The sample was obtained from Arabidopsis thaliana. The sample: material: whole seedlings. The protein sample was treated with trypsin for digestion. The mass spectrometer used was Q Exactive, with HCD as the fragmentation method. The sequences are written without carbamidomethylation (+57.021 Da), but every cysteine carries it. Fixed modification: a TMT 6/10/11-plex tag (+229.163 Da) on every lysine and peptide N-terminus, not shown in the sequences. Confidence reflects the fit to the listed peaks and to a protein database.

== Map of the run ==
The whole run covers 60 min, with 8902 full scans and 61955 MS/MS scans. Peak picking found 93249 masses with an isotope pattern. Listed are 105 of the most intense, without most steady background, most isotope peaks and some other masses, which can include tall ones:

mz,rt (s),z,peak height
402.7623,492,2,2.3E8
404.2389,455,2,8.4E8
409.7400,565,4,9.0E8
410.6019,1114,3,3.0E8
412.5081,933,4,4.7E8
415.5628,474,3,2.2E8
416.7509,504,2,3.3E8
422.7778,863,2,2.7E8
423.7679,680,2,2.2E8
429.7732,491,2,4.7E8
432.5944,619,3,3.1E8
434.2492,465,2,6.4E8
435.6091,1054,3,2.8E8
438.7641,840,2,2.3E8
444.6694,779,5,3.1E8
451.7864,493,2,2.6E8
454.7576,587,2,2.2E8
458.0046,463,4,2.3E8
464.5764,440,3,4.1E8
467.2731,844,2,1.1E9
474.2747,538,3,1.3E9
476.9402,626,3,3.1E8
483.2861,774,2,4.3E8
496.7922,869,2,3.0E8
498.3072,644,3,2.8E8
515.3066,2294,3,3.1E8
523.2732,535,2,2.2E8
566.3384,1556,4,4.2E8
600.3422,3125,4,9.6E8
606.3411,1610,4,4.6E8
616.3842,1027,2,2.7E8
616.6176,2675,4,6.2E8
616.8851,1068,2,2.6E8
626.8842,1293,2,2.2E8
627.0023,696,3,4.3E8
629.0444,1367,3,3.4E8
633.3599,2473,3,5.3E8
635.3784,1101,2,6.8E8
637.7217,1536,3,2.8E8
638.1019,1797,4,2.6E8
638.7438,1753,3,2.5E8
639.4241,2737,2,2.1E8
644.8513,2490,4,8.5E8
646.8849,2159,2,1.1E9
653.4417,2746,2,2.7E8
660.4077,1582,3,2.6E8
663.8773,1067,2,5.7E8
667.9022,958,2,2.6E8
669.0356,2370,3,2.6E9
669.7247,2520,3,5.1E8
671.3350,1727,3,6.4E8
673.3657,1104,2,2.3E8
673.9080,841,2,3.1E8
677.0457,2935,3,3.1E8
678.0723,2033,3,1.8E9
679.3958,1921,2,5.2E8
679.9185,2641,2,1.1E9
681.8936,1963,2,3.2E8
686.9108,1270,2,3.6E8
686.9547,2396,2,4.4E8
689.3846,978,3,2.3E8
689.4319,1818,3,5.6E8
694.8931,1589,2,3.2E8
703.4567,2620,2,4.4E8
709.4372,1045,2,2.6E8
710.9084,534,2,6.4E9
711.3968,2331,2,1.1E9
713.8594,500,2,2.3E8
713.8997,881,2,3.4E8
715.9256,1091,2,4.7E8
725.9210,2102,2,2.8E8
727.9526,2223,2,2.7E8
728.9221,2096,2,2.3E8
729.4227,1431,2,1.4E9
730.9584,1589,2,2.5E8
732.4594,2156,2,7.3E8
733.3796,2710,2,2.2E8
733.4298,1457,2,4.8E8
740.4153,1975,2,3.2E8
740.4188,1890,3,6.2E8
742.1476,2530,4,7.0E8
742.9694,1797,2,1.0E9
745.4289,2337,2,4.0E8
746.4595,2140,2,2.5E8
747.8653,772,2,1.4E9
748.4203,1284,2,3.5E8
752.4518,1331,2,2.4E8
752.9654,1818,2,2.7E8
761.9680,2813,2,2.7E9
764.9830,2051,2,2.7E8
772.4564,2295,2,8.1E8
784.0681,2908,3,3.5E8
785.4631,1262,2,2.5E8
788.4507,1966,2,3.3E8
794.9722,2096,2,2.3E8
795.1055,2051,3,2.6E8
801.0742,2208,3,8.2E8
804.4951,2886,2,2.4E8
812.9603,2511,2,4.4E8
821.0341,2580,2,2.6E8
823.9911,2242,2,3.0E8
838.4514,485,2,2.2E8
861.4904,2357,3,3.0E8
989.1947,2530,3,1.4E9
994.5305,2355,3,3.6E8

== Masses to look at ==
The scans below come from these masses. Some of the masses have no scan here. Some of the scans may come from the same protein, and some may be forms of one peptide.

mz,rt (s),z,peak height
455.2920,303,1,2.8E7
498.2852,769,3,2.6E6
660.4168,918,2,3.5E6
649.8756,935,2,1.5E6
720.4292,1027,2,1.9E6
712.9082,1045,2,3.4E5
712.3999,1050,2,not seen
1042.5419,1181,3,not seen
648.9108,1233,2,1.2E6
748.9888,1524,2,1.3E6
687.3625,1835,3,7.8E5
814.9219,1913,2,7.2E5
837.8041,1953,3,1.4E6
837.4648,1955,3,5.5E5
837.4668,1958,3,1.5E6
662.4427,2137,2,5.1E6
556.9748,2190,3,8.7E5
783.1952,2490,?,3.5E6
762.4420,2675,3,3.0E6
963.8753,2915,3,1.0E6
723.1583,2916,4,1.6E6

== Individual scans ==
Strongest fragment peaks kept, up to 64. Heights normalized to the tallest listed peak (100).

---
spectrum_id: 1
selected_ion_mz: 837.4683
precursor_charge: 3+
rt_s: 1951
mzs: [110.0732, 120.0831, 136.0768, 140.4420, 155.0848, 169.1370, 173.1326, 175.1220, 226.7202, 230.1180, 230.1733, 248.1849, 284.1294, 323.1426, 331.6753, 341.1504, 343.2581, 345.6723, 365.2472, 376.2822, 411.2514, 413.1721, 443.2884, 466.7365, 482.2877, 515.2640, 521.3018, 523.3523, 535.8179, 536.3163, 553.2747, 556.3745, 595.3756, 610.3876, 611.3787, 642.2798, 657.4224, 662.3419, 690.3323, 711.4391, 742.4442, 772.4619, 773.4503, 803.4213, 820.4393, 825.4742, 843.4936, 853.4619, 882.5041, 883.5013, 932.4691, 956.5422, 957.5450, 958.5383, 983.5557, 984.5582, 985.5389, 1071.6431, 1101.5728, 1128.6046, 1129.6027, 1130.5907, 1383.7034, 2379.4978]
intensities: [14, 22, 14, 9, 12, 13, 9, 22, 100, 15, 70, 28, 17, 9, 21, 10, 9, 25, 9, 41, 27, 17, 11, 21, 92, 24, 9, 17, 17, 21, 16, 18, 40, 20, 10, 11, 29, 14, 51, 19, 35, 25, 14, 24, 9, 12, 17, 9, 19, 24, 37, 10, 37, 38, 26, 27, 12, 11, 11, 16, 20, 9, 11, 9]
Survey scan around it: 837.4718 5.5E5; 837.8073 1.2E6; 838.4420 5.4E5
Fragment annotation:
376.2822	y1+ +K
523.3523	y2+ +F
610.3876	y3+ +S
711.4391	y4+ +T
825.4742	y5+ +N
882.5041	y6+ +G
983.5557	y7+ +T
443.2884	b2+ +VN
556.3745	b3+ +L
657.4224	b4+ +T
772.4619	b5+ +N(deam)
843.4936	b6+ +A
957.5450	b7+ +N
230.1180	GAT internal
120.0831	immonium F
230.1733	tag ion
958.5383	b7+ M+1
984.5582	y7+ M+1
Plausible peptides:
1. VNLTN(deam)ANLEGATVTGNTSFK 99%

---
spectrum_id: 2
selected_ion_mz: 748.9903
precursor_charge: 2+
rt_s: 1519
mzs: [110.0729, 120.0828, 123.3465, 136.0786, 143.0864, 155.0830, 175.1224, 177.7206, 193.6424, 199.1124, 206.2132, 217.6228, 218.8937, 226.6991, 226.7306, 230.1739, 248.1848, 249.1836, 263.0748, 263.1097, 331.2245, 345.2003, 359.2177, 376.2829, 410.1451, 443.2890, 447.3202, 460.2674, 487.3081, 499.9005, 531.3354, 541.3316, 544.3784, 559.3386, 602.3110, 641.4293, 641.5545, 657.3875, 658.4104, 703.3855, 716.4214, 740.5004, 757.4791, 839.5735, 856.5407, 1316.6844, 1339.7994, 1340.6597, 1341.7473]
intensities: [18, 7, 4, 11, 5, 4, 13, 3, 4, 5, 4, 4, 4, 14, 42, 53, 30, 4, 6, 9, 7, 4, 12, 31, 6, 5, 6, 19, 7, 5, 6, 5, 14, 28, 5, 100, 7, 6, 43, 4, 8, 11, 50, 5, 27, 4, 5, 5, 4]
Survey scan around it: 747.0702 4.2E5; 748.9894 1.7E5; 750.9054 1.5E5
Fragment annotation:
376.2829	y1+ +K
447.3202	y2+ +A
544.3784	y3+ +P
641.4293	y4+ +P
740.5004	y5+ +V
839.5735	y6+ +V
359.2177	b1+ +E
460.2674	b2+ +T
559.3386	b3+ +V
658.4104	b4+ +V
757.4791	b5+ +V
856.5407	b6+ +V
541.3316	b3-H2O+
331.2245	a1+
230.1739	tag ion
Plausible peptides:
1. ETVVVVPPAK 99%

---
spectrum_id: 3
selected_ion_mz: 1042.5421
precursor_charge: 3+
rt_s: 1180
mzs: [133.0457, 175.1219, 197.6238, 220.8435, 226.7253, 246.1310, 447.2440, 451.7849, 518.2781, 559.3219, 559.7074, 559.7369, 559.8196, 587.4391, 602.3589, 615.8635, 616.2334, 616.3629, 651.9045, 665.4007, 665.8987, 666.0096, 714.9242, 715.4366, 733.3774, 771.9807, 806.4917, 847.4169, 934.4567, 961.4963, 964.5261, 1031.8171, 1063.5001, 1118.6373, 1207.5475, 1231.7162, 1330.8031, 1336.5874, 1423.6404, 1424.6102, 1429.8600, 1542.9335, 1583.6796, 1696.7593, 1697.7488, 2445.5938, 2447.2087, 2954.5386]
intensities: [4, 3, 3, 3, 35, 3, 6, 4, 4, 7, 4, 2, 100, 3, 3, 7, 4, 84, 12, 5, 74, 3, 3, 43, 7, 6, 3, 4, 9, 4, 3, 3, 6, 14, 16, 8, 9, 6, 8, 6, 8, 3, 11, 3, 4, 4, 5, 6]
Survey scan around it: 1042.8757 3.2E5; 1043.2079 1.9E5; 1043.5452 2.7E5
Fragment annotation:
175.1219	y1+ +R
447.2440	y4+ +GQS
518.2781	y5+ +A
733.3774	y7+ +SQ
847.4169	y8+ +N
934.4567	y9+ +S
1063.5001	y10+ +E
1207.5475	y12+ +GS
1336.5874	y13+ +E
1423.6404	y14+ +S
1583.6796	y15+ +C
1696.7593	y16+ +L
587.4391	b1+ +K
451.7849	b4++ +EGE
1118.6373	b6+ +TD
559.8196	b6++
1231.7162	b7+ +L
616.3629	b7++
1330.8031	b8+ +V
665.8987	b8++
1429.8600	b9+ +V
715.4366	b9++
1542.9335	b10+ +L
771.9807	b10++
133.0457	immonium C(cam)
1697.7488	y16+ M+1
Plausible peptides:
1. KEGETDLVVLCSEGSESNSQAGQSR 99%

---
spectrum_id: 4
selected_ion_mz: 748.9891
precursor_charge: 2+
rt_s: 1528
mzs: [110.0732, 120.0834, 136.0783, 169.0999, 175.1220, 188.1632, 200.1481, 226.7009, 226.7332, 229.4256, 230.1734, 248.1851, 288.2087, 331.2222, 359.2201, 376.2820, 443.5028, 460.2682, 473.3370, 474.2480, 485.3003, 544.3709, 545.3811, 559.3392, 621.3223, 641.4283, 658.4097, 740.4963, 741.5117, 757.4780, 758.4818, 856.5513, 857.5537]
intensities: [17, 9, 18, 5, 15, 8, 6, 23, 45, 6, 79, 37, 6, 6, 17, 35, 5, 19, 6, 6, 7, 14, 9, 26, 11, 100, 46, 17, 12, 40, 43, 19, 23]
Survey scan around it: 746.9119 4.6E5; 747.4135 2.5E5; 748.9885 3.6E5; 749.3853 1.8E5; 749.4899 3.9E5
The same precursor as scan 2 and at about the same time. Shared peaks include scan 2's b3+, b4+, b5+, b6+, y1+, y3+, y4+ and y5+.
Fragment annotation:
376.2820	y1+ +K
544.3709	y3+ +PA
641.4283	y4+ +P
740.4963	y5+ +V
359.2201	b1+ +E
460.2682	b2+ +T
559.3392	b3+ +V
658.4097	b4+ +V
757.4780	b5+ +V
856.5513	b6+ +V
331.2222	a1+
169.0999	PA internal
230.1734	tag ion
545.3811	y3+ M+1
741.5117	y5+ M+1
Plausible peptides:
1. ETVVVVPPAK 99%

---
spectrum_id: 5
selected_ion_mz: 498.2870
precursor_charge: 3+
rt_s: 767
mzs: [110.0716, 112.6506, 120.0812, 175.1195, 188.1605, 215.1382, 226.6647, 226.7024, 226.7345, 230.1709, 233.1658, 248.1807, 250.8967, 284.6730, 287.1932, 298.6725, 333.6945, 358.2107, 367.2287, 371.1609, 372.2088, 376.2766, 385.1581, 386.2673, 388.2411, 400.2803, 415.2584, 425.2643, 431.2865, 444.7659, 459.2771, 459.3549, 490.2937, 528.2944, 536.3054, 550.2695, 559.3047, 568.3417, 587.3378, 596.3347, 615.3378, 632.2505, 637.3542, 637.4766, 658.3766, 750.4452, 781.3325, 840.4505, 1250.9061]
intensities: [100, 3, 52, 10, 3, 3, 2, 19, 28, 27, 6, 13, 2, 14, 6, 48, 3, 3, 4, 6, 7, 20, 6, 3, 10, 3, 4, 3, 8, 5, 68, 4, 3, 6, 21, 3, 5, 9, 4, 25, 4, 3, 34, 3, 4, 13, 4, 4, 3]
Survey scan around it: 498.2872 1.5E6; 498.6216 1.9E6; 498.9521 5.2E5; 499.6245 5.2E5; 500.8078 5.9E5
Fragment annotation:
376.2766	y1+ +K
536.3054	y2+ +C
637.3542	y3+ +T
750.4452	y4+ +L
287.1932	b1+ +G
388.2411	b2+ +T
459.2771	b3+ +A
596.3347	b4+ +H
298.6725	b4++
372.2088	b5++ +F
431.2865	a3+
568.3417	a4+
215.1382	LT internal
110.0716	immonium H
120.0812	immonium F
230.1709	tag ion
Plausible peptides:
1. GTAHFLTCK 99%

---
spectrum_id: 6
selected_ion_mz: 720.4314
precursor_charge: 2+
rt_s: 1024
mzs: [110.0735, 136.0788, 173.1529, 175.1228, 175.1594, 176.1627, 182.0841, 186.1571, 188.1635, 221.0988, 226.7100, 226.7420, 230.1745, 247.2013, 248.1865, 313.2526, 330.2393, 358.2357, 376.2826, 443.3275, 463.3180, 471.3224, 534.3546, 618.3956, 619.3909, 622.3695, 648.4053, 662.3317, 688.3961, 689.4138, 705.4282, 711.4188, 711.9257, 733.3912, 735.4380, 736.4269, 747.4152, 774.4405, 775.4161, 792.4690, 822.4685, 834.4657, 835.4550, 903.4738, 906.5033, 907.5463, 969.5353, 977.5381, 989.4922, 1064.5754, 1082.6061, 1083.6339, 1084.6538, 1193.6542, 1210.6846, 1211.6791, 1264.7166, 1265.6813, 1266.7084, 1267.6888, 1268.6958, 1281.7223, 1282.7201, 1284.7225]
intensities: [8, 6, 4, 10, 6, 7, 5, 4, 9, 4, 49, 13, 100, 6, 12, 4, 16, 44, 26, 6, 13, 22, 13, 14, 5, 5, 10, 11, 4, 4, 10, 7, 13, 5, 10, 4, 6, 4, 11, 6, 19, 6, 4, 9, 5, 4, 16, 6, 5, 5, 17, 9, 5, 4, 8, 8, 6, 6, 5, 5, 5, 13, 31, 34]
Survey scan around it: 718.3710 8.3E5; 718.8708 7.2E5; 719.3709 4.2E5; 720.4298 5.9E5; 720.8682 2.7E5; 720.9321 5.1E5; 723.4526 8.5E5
Fragment annotation:
376.2826	y1+ +K
463.3180	y2+ +S
534.3546	y3+ +A
648.4053	y4+ +N
735.4380	y5+ +S
822.4685	y6+ +S
969.5353	y7+ +F
1082.6061	y8+ +L
358.2357	b1+ +Q
471.3224	b2+ +L
618.3956	b3+ +F
705.4282	b4+ +S
792.4690	b5+ +S
906.5033	b6+ +N
977.5381	b7+ +A
1064.5754	b8+ +S
688.3961	b4-NH3+
774.4405	b5-H2O+
330.2393	a1+
443.3275	a2+
711.4188	prec-H2O++
711.9257	prec-NH3++
230.1745	tag ion
619.3909	b3+ M+1
Plausible peptides:
1. QLFSSNASK 99%

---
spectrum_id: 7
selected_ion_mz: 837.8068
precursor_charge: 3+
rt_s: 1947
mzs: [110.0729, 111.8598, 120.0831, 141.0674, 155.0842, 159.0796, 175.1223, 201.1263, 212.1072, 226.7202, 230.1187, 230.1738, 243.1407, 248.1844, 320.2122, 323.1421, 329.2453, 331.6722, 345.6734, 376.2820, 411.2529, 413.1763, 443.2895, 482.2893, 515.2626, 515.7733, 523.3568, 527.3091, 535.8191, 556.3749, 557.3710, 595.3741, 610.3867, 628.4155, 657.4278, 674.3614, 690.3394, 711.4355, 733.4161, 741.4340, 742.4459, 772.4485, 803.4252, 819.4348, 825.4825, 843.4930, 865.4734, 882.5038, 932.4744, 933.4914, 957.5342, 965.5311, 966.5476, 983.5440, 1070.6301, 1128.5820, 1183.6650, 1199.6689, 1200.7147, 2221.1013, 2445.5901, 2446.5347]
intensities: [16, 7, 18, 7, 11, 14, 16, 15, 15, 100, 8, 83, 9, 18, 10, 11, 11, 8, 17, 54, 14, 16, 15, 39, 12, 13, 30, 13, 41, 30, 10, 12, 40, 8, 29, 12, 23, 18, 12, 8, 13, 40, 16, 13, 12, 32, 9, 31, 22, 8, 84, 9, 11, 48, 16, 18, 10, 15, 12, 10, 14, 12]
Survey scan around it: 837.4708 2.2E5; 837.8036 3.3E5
Fragment annotation:
376.2820	y1+ +K
523.3568	y2+ +F
610.3867	y3+ +S
711.4355	y4+ +T
825.4825	y5+ +N
882.5038	y6+ +G
983.5440	y7+ +T
1183.6650	y9+ +TV
329.2453	b1+ +V
443.2895	b2+ +N
556.3749	b3+ +L
657.4278	b4+ +T
772.4485	b5+ +N(deam)
843.4930	b6+ +A
957.5342	b7+ +N
1070.6301	b8+ +L
1199.6689	b9+ +E
865.4734	y6-NH3+
141.0674	TG-H2O internal
159.0796	TG internal
201.1263	TV internal
212.1072	GAT-H2O internal
230.1187	GAT internal
243.1407	LE internal
120.0831	immonium F
230.1738	tag ion
557.3710	b3+ M+1
Plausible peptides:
1. VNLTN(deam)ANLEGATVTGNTSFK with an M+1 precursor 90%

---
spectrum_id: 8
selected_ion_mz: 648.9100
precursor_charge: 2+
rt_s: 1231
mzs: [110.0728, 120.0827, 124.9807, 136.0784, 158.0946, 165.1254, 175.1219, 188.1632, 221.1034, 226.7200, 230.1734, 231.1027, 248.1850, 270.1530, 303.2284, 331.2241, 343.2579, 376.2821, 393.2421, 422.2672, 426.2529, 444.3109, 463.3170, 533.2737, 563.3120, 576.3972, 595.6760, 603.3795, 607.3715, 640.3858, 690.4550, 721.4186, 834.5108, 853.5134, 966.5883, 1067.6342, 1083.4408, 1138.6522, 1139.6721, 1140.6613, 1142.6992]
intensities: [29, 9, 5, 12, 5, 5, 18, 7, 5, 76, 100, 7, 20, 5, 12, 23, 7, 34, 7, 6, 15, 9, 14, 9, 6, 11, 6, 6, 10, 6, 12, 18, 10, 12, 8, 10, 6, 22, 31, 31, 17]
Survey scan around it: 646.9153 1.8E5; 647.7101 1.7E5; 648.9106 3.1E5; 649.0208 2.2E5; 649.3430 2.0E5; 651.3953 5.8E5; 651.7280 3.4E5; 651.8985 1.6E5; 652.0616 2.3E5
Fragment annotation:
376.2821	y1+ +K
463.3170	y2+ +S
576.3972	y3+ +I
690.4550	y4+ +N
853.5134	y5+ +Y
966.5883	y6+ +I
331.2241	b1+ +T
444.3109	b2+ +I
607.3715	b3+ +Y
721.4186	b4+ +N
834.5108	b5+ +I
303.2284	a1+
640.3858	prec-NH3++
136.0784	immonium Y
230.1734	tag ion
Plausible peptides:
1. TIYNISK 95%

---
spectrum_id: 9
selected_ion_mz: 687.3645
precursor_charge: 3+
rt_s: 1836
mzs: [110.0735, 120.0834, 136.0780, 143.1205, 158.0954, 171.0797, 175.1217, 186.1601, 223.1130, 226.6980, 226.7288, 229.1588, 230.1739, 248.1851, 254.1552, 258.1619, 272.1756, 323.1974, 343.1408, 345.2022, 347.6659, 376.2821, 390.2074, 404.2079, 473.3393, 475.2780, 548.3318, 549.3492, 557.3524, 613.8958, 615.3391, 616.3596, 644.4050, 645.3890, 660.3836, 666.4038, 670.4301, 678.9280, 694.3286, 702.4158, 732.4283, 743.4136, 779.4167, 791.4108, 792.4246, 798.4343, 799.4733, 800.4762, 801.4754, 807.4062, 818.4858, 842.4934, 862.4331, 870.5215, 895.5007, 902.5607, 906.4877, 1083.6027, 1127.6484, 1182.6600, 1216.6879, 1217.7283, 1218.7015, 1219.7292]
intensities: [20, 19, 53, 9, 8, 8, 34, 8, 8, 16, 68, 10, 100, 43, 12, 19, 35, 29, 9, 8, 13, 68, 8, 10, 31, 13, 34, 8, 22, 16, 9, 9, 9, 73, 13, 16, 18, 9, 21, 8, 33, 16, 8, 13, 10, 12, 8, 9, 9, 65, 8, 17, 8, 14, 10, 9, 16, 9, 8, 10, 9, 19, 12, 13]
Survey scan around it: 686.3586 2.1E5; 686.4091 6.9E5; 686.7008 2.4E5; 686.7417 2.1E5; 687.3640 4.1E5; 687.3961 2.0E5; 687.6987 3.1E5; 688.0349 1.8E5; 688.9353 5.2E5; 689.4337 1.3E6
Fragment annotation:
376.2821	y1+ +K
548.3318	y3+ +GD
645.3890	y4+ +P
323.1974	y4++
732.4283	y5+ +S
895.5007	y6+ +Y
1083.6027	y8+ +TS
694.3286	b4+
807.4062	b5+ +I
906.4877	b6+ +V
743.4136	b5-CH4SO+
779.4167	a5+
136.0780	immonium Y
230.1739	tag ion
Plausible peptides:
1. M(ox)MEGIVATSYSPGDK 55%
2. MM(ox)EGIVATSYSPGDK 45%

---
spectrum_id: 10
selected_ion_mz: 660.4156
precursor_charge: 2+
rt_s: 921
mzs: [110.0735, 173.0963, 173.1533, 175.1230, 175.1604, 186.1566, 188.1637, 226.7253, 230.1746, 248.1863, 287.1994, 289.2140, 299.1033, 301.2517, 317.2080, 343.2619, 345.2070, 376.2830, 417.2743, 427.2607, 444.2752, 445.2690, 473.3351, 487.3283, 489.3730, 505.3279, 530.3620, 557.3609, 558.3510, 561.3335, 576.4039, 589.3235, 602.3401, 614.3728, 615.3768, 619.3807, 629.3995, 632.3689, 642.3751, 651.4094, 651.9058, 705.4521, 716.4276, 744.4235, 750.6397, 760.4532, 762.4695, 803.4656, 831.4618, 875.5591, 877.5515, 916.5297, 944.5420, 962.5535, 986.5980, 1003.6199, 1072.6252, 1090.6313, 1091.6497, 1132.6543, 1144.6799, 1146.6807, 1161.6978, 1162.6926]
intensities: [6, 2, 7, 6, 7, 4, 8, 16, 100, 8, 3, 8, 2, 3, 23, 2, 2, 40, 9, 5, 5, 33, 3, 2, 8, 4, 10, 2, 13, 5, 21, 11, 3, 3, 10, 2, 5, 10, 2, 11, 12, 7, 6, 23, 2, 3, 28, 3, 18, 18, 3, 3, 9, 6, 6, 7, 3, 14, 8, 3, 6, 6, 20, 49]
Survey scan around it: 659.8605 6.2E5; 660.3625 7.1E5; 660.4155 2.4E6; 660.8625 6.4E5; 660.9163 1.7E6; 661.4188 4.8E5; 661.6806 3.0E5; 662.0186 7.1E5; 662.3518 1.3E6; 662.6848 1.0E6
Fragment annotation:
376.2830	y1+ +K
489.3730	y2+ +L
576.4039	y3+ +S
705.4521	y4+ +E
762.4695	y5+ +G
875.5591	y6+ +L
1003.6199	y7+ +Q
317.2080	b1+ +S
445.2690	b2+ +Q
558.3510	b3+ +L
615.3768	b4+ +G
744.4235	b5+ +E
831.4618	b6+ +S
944.5420	b7+ +L
986.5980	y7-NH3+
427.2607	b2-H2O+
289.2140	a1+
417.2743	a2+
530.3620	a3+
716.4276	a5+
803.4656	a6+
651.4094	prec-H2O++
651.9058	prec-NH3++
230.1746	tag ion
Plausible peptides:
1. SQLGESLK 99%

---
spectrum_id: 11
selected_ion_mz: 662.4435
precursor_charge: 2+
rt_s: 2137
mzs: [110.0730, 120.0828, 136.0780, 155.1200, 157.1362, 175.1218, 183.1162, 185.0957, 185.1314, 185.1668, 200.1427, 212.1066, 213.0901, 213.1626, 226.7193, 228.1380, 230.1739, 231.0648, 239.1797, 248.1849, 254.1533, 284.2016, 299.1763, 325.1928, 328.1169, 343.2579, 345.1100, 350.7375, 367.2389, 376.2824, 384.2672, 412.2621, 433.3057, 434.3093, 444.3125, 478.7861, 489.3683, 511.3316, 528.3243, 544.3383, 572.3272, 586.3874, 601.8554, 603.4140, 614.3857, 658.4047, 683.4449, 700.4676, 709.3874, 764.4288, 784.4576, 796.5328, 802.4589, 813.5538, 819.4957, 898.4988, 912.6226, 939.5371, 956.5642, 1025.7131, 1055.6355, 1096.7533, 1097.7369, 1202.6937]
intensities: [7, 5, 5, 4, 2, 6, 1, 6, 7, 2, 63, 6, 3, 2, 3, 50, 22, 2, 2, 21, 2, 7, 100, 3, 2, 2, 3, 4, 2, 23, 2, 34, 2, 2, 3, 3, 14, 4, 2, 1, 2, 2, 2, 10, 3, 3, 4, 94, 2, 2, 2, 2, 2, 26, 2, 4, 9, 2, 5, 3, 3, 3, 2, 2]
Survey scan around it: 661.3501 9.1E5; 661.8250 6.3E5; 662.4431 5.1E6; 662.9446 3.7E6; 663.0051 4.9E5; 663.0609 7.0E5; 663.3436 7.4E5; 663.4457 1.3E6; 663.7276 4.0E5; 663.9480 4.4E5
Fragment annotation: no ion series assigned
Plausible peptides: unassigned

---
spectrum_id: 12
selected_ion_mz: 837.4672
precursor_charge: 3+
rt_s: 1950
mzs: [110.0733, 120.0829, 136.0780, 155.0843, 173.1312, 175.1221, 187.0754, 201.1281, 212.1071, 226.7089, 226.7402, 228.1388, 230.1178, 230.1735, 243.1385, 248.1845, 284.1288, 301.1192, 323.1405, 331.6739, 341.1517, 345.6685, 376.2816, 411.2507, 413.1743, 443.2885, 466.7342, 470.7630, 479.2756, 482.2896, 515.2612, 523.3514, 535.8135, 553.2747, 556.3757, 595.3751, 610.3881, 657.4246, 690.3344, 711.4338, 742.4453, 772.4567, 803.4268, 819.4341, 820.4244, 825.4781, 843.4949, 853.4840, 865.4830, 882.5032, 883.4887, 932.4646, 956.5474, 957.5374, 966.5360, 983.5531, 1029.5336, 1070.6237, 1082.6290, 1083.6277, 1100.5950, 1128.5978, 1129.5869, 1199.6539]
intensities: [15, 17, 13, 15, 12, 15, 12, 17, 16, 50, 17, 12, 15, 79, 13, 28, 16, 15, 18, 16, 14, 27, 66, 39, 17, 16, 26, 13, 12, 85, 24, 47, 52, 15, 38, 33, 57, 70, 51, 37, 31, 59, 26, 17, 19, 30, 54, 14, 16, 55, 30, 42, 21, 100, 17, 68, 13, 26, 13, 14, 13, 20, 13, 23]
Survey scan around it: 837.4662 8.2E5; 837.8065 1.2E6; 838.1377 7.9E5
The same precursor as scan 1 and at about the same time. Shared peaks include scan 1's b7+, y1+, y2+, y3+, y4+, y5+, y6+ and y7+.
Fragment annotation:
376.2816	y1+ +K
523.3514	y2+ +F
610.3881	y3+ +S
711.4338	y4+ +T
825.4781	y5+ +N
882.5032	y6+ +G
983.5531	y7+ +T
1082.6290	y8+ +V
443.2885	b2+ +VN
556.3757	b3+ +L
657.4246	b4+ +T
772.4567	b5+ +N(deam)
843.4949	b6+ +A
957.5374	b7+ +N
1070.6237	b8+ +L
1199.6539	b9+ +E
865.4830	y6-NH3+
966.5360	y7-NH3+
173.1312	TV-CO internal
187.0754	N(deam)A internal
201.1281	TV internal
212.1071	GAT-H2O internal
228.1388	NL internal
230.1178	GAT internal
243.1385	LE internal
301.1192	N(deam)AN internal
120.0829	immonium F
230.1735	tag ion
1083.6277	y8+ M+1
Plausible peptides:
1. VNLTN(deam)ANLEGATVTGNTSFK 99%

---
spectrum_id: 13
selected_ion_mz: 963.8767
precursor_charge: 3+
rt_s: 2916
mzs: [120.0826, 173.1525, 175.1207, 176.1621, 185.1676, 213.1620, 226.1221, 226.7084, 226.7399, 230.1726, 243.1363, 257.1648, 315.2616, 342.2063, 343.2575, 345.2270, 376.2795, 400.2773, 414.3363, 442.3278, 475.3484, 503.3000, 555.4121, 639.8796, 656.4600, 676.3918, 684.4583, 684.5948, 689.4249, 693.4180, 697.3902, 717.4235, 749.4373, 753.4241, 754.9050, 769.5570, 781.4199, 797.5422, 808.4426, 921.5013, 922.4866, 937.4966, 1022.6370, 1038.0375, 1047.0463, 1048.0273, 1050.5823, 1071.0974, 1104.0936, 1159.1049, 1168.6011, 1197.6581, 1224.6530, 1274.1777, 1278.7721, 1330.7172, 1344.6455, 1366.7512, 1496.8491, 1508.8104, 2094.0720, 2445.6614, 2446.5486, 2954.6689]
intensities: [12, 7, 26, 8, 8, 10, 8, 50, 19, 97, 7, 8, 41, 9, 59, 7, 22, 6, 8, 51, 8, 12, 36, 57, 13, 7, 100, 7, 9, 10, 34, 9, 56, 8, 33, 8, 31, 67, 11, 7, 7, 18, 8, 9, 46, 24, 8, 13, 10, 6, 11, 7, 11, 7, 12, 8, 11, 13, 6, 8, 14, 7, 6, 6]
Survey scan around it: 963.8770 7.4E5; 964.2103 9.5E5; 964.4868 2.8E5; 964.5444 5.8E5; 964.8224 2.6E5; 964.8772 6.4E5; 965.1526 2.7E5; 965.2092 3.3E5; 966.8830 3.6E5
Fragment annotation:
175.1207	y1+ +R
345.2270	y3+ +AV
503.3000	y5+ +GT
749.4373	y7+ +FV
921.5013	y9+ +GD
1278.7721	y10+ +K
639.8796	y10++
697.3902	y11++ +D
1508.8104	y12+ +D
754.9050	y12++
1047.0463	y18++
1224.6530	y21++ +LEL
1274.1777	y22++ +V
343.2575	b1+ +I
442.3278	b2+ +V
555.4121	b3+ +L
684.4583	b4+ +E
797.5422	b5+ +L
1496.8491	b12+
1071.0974	b16++
257.1648	y2-NH3+
1038.0375	y18-H2O++
1159.1049	y20-H2O++
315.2616	a1+
414.3363	a2+
656.4600	a4+
769.5570	a5+
185.1676	VL-CO internal
213.1620	VL internal
226.1221	PAG internal
243.1363	LE internal
342.2063	VLE internal
120.0826	immonium F
230.1726	tag ion
Plausible peptides:
1. IVLELPAGMLDDDKGDFVGTAVR 99%

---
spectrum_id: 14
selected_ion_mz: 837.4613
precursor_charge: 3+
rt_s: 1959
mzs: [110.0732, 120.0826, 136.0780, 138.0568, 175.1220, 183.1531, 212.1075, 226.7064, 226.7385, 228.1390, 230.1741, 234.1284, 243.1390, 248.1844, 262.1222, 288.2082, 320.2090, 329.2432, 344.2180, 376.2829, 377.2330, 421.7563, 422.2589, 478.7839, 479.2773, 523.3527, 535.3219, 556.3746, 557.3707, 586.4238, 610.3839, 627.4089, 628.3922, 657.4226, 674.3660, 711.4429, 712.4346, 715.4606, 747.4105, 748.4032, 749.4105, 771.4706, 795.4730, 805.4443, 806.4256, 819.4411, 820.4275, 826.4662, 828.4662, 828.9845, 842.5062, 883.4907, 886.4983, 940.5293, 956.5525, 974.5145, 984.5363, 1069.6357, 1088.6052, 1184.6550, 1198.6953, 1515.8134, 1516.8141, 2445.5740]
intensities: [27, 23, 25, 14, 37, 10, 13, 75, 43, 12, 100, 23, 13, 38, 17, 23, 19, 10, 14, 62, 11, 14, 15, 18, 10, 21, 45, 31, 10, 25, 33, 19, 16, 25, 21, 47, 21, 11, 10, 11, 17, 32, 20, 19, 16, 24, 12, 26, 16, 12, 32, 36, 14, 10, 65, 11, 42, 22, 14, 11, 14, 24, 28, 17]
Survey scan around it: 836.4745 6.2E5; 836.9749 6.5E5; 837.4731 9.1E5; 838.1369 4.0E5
The same precursor as scan 12 and at about the same time. A modification may sit on another residue here, which would move the fragments between the two sites. Shared peaks include scan 12's b3+, b4+, y1+, y2+, y3+ and y4+.
Fragment annotation:
376.2829	y1+ +K
523.3527	y2+ +F
610.3839	y3+ +S
711.4429	y4+ +T
826.4662	y5+ +N(deam)
883.4907	y6+ +G
984.5363	y7+ +T
1184.6550	y9+ +TV
329.2432	b1+ +V
556.3746	b3+ +NL
657.4226	b4+ +T
771.4706	b5+ +N
842.5062	b6+ +A
956.5525	b7+ +N
1069.6357	b8+ +L
1198.6953	b9+ +E
120.0826	immonium F
230.1741	tag ion
557.3707	b3+ M+1
712.4346	y4+ M+1
Plausible peptides:
1. VNLTNANLEGATVTGN(deam)TSFK 98%

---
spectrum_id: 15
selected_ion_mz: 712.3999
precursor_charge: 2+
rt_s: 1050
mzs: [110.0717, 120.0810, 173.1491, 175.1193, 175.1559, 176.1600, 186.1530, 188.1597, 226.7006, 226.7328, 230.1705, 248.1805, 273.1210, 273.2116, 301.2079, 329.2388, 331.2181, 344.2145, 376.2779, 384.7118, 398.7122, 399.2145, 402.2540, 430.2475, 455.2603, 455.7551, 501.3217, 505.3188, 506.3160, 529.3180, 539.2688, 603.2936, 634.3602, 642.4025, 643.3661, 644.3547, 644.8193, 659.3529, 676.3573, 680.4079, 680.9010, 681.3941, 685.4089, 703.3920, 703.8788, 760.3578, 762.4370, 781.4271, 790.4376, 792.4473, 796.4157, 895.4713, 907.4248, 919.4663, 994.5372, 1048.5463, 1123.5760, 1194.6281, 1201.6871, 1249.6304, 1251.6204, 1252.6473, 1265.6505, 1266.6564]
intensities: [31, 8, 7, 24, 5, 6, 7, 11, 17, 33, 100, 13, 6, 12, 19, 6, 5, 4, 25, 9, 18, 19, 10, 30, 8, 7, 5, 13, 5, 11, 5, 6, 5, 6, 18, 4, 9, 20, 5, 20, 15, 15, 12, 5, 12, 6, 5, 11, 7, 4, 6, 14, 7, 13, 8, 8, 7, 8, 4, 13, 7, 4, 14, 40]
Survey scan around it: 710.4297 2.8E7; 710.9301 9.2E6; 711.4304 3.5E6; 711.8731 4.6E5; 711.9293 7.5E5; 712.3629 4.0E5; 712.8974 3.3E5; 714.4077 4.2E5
Fragment annotation:
376.2779	y1+ +K
505.3188	y2+ +E
634.3602	y3+ +E
781.4271	y4+ +F
895.4713	y5+ +N
994.5372	y6+ +V
1123.5760	y7+ +E
301.2079	b1+ +A
430.2475	b2+ +E
529.3180	b3+ +V
643.3661	b4+ +N
790.4376	b5+ +F
919.4663	b6+ +E
273.2116	a1+
402.2540	a2+
501.3217	a3+
762.4370	a5+
703.3920	prec-H2O++
703.8788	prec-NH3++
120.0810	immonium F
230.1705	tag ion
506.3160	y2+ M+1
Plausible peptides:
1. AEVNFEEK 99%

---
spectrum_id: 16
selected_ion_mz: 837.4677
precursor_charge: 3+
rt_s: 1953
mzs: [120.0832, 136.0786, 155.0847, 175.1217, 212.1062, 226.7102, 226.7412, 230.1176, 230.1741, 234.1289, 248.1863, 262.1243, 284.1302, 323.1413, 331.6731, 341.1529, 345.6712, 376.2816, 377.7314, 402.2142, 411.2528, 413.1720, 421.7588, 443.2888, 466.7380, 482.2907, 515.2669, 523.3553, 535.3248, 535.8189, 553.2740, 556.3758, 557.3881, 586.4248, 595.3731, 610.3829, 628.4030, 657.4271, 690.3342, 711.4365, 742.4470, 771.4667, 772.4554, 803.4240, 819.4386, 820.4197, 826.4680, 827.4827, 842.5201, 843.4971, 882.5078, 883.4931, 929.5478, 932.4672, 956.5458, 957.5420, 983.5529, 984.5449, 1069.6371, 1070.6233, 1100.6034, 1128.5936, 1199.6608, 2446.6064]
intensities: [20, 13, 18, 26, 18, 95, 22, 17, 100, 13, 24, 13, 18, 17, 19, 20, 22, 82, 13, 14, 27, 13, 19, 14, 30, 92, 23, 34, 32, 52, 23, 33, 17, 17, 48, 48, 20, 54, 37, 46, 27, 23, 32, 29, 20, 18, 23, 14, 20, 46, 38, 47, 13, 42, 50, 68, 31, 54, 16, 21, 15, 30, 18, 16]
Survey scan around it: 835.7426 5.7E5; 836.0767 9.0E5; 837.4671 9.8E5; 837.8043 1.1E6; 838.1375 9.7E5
Fragment annotation:
376.2816	y1+ +K
523.3553	y2+ +F
610.3829	y3+ +S
711.4365	y4+ +T
826.4680	y5+ +N(deam)
883.4931	y6+ +G
984.5449	y7+ +T
443.2888	b2+ +VN
556.3758	b3+ +L
657.4271	b4+ +T
771.4667	b5+ +N
842.5201	b6+ +A
956.5458	b7+ +N
1069.6371	b8+ +L
212.1062	GAT-H2O internal
230.1176	GAT internal
120.0832	immonium F
230.1741	tag ion
557.3881	b3+ M+1
827.4827	y5+ M+1
1070.6233	b8+ M+1
Plausible peptides:
1. VNLTNANLEGATVTGN(deam)TSFK 45%
2. VNLTN(deam)ANLEGATVTGNTSFK 25%
3. VNLTNAN(deam)LEGATVTGNTSFK 20%

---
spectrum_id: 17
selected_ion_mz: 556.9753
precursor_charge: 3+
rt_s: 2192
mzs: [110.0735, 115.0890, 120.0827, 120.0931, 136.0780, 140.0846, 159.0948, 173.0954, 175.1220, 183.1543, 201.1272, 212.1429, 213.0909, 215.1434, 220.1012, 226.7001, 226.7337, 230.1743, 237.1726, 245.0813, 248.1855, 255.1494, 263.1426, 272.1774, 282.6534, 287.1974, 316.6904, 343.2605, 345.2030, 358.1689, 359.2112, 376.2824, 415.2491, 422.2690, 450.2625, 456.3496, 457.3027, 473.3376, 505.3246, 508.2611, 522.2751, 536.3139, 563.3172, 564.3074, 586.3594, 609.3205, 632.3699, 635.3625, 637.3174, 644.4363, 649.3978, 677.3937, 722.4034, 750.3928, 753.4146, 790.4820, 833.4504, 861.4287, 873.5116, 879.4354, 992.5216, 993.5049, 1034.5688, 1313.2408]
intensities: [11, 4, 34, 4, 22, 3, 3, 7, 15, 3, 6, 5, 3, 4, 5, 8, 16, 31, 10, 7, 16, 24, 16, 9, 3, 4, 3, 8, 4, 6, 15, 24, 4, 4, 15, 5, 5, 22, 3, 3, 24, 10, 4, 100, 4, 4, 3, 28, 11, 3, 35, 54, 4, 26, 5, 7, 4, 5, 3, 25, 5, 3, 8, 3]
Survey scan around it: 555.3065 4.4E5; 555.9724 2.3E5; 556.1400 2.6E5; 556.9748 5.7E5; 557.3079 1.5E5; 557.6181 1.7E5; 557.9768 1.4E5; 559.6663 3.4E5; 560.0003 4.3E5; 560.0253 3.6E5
Fragment annotation:
175.1220	y1+ +R
272.1774	y2+ +P
359.2112	y3+ +S
522.2751	y4+ +Y
635.3625	y5+ +L
750.3928	y6+ +D
879.4354	y7+ +E
992.5216	y8+ +I
287.1974	b1+ +G
450.2625	b2+ +Y
564.3074	b3+ +N
677.3937	b4+ +I
790.4820	b5+ +I
255.1494	y2-NH3+
861.4287	y7-H2O+
422.2690	a2+
536.3139	a3+
649.3978	a4+
245.0813	ED internal
358.1689	IED internal
136.0780	immonium Y
230.1743	tag ion
Plausible peptides:
1. GYNIIEDLYSPR 99%

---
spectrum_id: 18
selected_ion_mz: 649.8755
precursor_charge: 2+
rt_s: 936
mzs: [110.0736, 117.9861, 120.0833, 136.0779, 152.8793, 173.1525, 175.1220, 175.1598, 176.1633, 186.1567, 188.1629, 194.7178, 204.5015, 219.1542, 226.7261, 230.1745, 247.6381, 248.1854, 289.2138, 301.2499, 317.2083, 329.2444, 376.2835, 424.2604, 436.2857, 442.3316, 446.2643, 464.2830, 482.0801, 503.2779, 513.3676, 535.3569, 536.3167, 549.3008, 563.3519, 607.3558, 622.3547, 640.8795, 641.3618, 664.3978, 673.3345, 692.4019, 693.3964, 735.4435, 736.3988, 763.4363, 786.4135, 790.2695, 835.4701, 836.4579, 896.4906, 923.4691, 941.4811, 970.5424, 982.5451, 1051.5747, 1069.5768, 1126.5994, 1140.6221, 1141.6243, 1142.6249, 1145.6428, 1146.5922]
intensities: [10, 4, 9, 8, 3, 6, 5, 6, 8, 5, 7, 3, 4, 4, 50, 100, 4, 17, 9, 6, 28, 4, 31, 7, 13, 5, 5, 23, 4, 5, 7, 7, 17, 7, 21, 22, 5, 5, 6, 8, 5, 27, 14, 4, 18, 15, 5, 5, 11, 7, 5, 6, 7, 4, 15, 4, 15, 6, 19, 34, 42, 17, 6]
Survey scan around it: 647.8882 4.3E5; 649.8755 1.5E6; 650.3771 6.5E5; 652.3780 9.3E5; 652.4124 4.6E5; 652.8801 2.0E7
Fragment annotation:
376.2835	y1+ +K
536.3167	y2+ +C
607.3558	y3+ +A
736.3988	y4+ +E
835.4701	y5+ +V
982.5451	y6+ +F
317.2083	b1+ +S
464.2830	b2+ +F
563.3519	b3+ +V
692.4019	b4+ +E
763.4363	b5+ +A
923.4691	b6+ +C
446.2643	b2-H2O+
289.2138	a1+
436.2857	a2+
535.3569	a3+
664.3978	a4+
735.4435	a5+
641.3618	prec-NH3++
120.0833	immonium F
230.1745	tag ion
693.3964	b4+ M+1
Plausible peptides:
1. SFVEACK 99%

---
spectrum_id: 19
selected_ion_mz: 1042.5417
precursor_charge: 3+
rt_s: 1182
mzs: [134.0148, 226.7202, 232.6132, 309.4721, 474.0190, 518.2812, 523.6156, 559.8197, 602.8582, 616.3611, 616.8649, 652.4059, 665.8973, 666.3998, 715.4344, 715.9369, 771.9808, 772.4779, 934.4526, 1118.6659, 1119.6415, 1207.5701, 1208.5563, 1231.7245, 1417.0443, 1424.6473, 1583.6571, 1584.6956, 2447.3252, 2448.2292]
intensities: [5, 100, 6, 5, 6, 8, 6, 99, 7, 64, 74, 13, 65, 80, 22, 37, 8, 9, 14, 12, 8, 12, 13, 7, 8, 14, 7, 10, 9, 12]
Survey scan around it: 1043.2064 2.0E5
Same precursor as scan 3 and at about the same time. The peaks in common include that scan's b7++, b8++, b9++, b10++, y5+, y9+, y12+ and y15+.
Fragment annotation:
518.2812	y5+
934.4526	y9+
1207.5701	y12+ +GSE
1583.6571	y15+ +CSE
559.8197	b6++
1231.7245	b7+ +L
616.3611	b7++
665.8973	b8++ +V
715.4344	b9++ +V
771.9808	b10++ +L
616.8649	b7++ M+1
666.3998	b8++ M+1
715.9369	b9++ M+1
772.4779	b10++ M+1
1208.5563	y12+ M+1
Plausible peptides:
1. KEGETDLVVLCSEGSESNSQAGQSR 90%

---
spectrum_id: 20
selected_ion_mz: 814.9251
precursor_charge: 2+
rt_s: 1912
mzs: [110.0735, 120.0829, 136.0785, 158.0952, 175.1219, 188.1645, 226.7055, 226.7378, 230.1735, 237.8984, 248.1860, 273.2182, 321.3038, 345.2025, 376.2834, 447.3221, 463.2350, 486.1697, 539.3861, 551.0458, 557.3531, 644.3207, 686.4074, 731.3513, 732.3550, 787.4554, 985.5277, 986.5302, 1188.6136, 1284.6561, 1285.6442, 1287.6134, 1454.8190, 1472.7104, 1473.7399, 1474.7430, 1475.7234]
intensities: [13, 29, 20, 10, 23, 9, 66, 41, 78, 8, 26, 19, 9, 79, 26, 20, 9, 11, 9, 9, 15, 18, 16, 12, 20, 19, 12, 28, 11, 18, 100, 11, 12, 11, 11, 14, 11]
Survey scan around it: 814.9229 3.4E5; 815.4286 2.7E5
Fragment annotation: no ion series assigned
Plausible peptides: none found

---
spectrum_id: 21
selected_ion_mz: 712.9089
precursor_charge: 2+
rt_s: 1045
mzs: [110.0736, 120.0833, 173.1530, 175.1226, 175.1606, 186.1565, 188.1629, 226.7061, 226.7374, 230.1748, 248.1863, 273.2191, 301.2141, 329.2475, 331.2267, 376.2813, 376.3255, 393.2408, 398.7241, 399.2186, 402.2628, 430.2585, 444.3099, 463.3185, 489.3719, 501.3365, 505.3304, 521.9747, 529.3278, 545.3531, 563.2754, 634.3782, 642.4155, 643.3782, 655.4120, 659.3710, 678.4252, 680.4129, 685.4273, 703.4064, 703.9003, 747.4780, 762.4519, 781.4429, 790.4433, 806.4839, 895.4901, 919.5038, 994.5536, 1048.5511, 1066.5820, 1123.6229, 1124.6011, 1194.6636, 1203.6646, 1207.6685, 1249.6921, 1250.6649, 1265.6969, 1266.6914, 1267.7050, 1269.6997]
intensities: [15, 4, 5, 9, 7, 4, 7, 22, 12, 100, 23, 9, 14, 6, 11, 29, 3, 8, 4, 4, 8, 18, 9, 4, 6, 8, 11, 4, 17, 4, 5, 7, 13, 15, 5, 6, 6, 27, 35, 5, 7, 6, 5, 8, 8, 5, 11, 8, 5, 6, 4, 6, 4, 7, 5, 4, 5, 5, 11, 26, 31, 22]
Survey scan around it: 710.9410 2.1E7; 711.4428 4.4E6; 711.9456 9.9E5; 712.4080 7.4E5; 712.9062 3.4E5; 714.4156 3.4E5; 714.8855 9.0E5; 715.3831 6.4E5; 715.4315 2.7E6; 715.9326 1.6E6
Fragment annotation:
376.2813	y1+ +K
505.3304	y2+ +E
634.3782	y3+ +E
781.4429	y4+ +F
895.4901	y5+ +N
994.5536	y6+ +V
1123.6229	y7+ +E
301.2141	b1+ +A
430.2585	b2+ +E
529.3278	b3+ +V
643.3782	b4+ +N
790.4433	b5+ +F
919.5038	b6+ +E
1048.5511	b7+ +E
273.2191	a1+
402.2628	a2+
501.3365	a3+
762.4519	a5+
703.4064	prec-H2O++
703.9003	prec-NH3++
120.0833	immonium F
230.1748	tag ion
Plausible peptides:
1. AEVNFEEK with an M+1 precursor 99%

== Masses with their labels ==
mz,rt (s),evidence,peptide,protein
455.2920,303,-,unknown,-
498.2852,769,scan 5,GTAHFLTCK,SAD2
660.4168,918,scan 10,SQLGESLK,SAD2
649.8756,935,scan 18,SFVEACK,SAD2
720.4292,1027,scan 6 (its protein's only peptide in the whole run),QLFSSNASK,SYP32 (rests on one peptide)
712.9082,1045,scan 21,AEVNFEEK with an M+1 precursor,hypothetical protein (A0A7G2EF54)
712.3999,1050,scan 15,AEVNFEEK,hypothetical protein (A0A7G2EF54)
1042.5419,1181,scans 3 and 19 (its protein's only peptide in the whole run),KEGETDLVVLCSEGSESNSQAGQSR,V-type proton ATPase subunit S1/VOA1 transmembrane domain-containing protein (A0A178VC66) (rests on one peptide)
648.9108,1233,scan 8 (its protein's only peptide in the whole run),TIYNISK,MED6 (rests on one peptide)
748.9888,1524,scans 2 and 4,ETVVVVPPAK,hypothetical protein (A0A7G2EF54)
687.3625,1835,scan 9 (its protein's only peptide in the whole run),M(ox)MEGIVATSYSPGDK (site uncertain),At3g03920 (rests on one peptide)
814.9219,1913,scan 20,unknown,-
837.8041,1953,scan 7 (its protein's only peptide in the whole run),VNLTN(deam)ANLEGATVTGNTSFK with an M+1 precursor,At2g44920 (rests on one peptide)
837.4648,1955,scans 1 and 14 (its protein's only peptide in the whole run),VNLTN(deam)ANLEGATVTGNTSFK,At2g44920 (rests on one peptide)
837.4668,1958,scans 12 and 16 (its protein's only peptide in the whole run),VNLTN(deam)ANLEGATVTGNTSFK,At2g44920 (rests on one peptide)
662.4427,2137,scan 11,unknown,-
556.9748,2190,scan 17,GYNIIEDLYSPR,SAD2
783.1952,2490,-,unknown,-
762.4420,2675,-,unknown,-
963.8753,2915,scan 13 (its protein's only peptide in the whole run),IVLELPAGMLDDDKGDFVGTAVR,NUDT14 (rests on one peptide)
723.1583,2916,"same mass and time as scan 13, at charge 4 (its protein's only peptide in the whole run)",IVLELPAGMLDDDKGDFVGTAVR,NUDT14 (rests on one peptide)

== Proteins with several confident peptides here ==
- Scans 2, 4, 15 and 21: 2 peptides of hypothetical protein (AT9943_LOCUS9940, A0A7G2EF54). These scans cover residues 281-288 and 695-704 of its 910 residues.
- Scans 5, 10, 17 and 18: 4 peptides of Importin beta-like SAD2 (SAD2, F4IRR2). These scans cover residues 110-117, 380-391, 530-536 and 713-721 of its 1040 residues.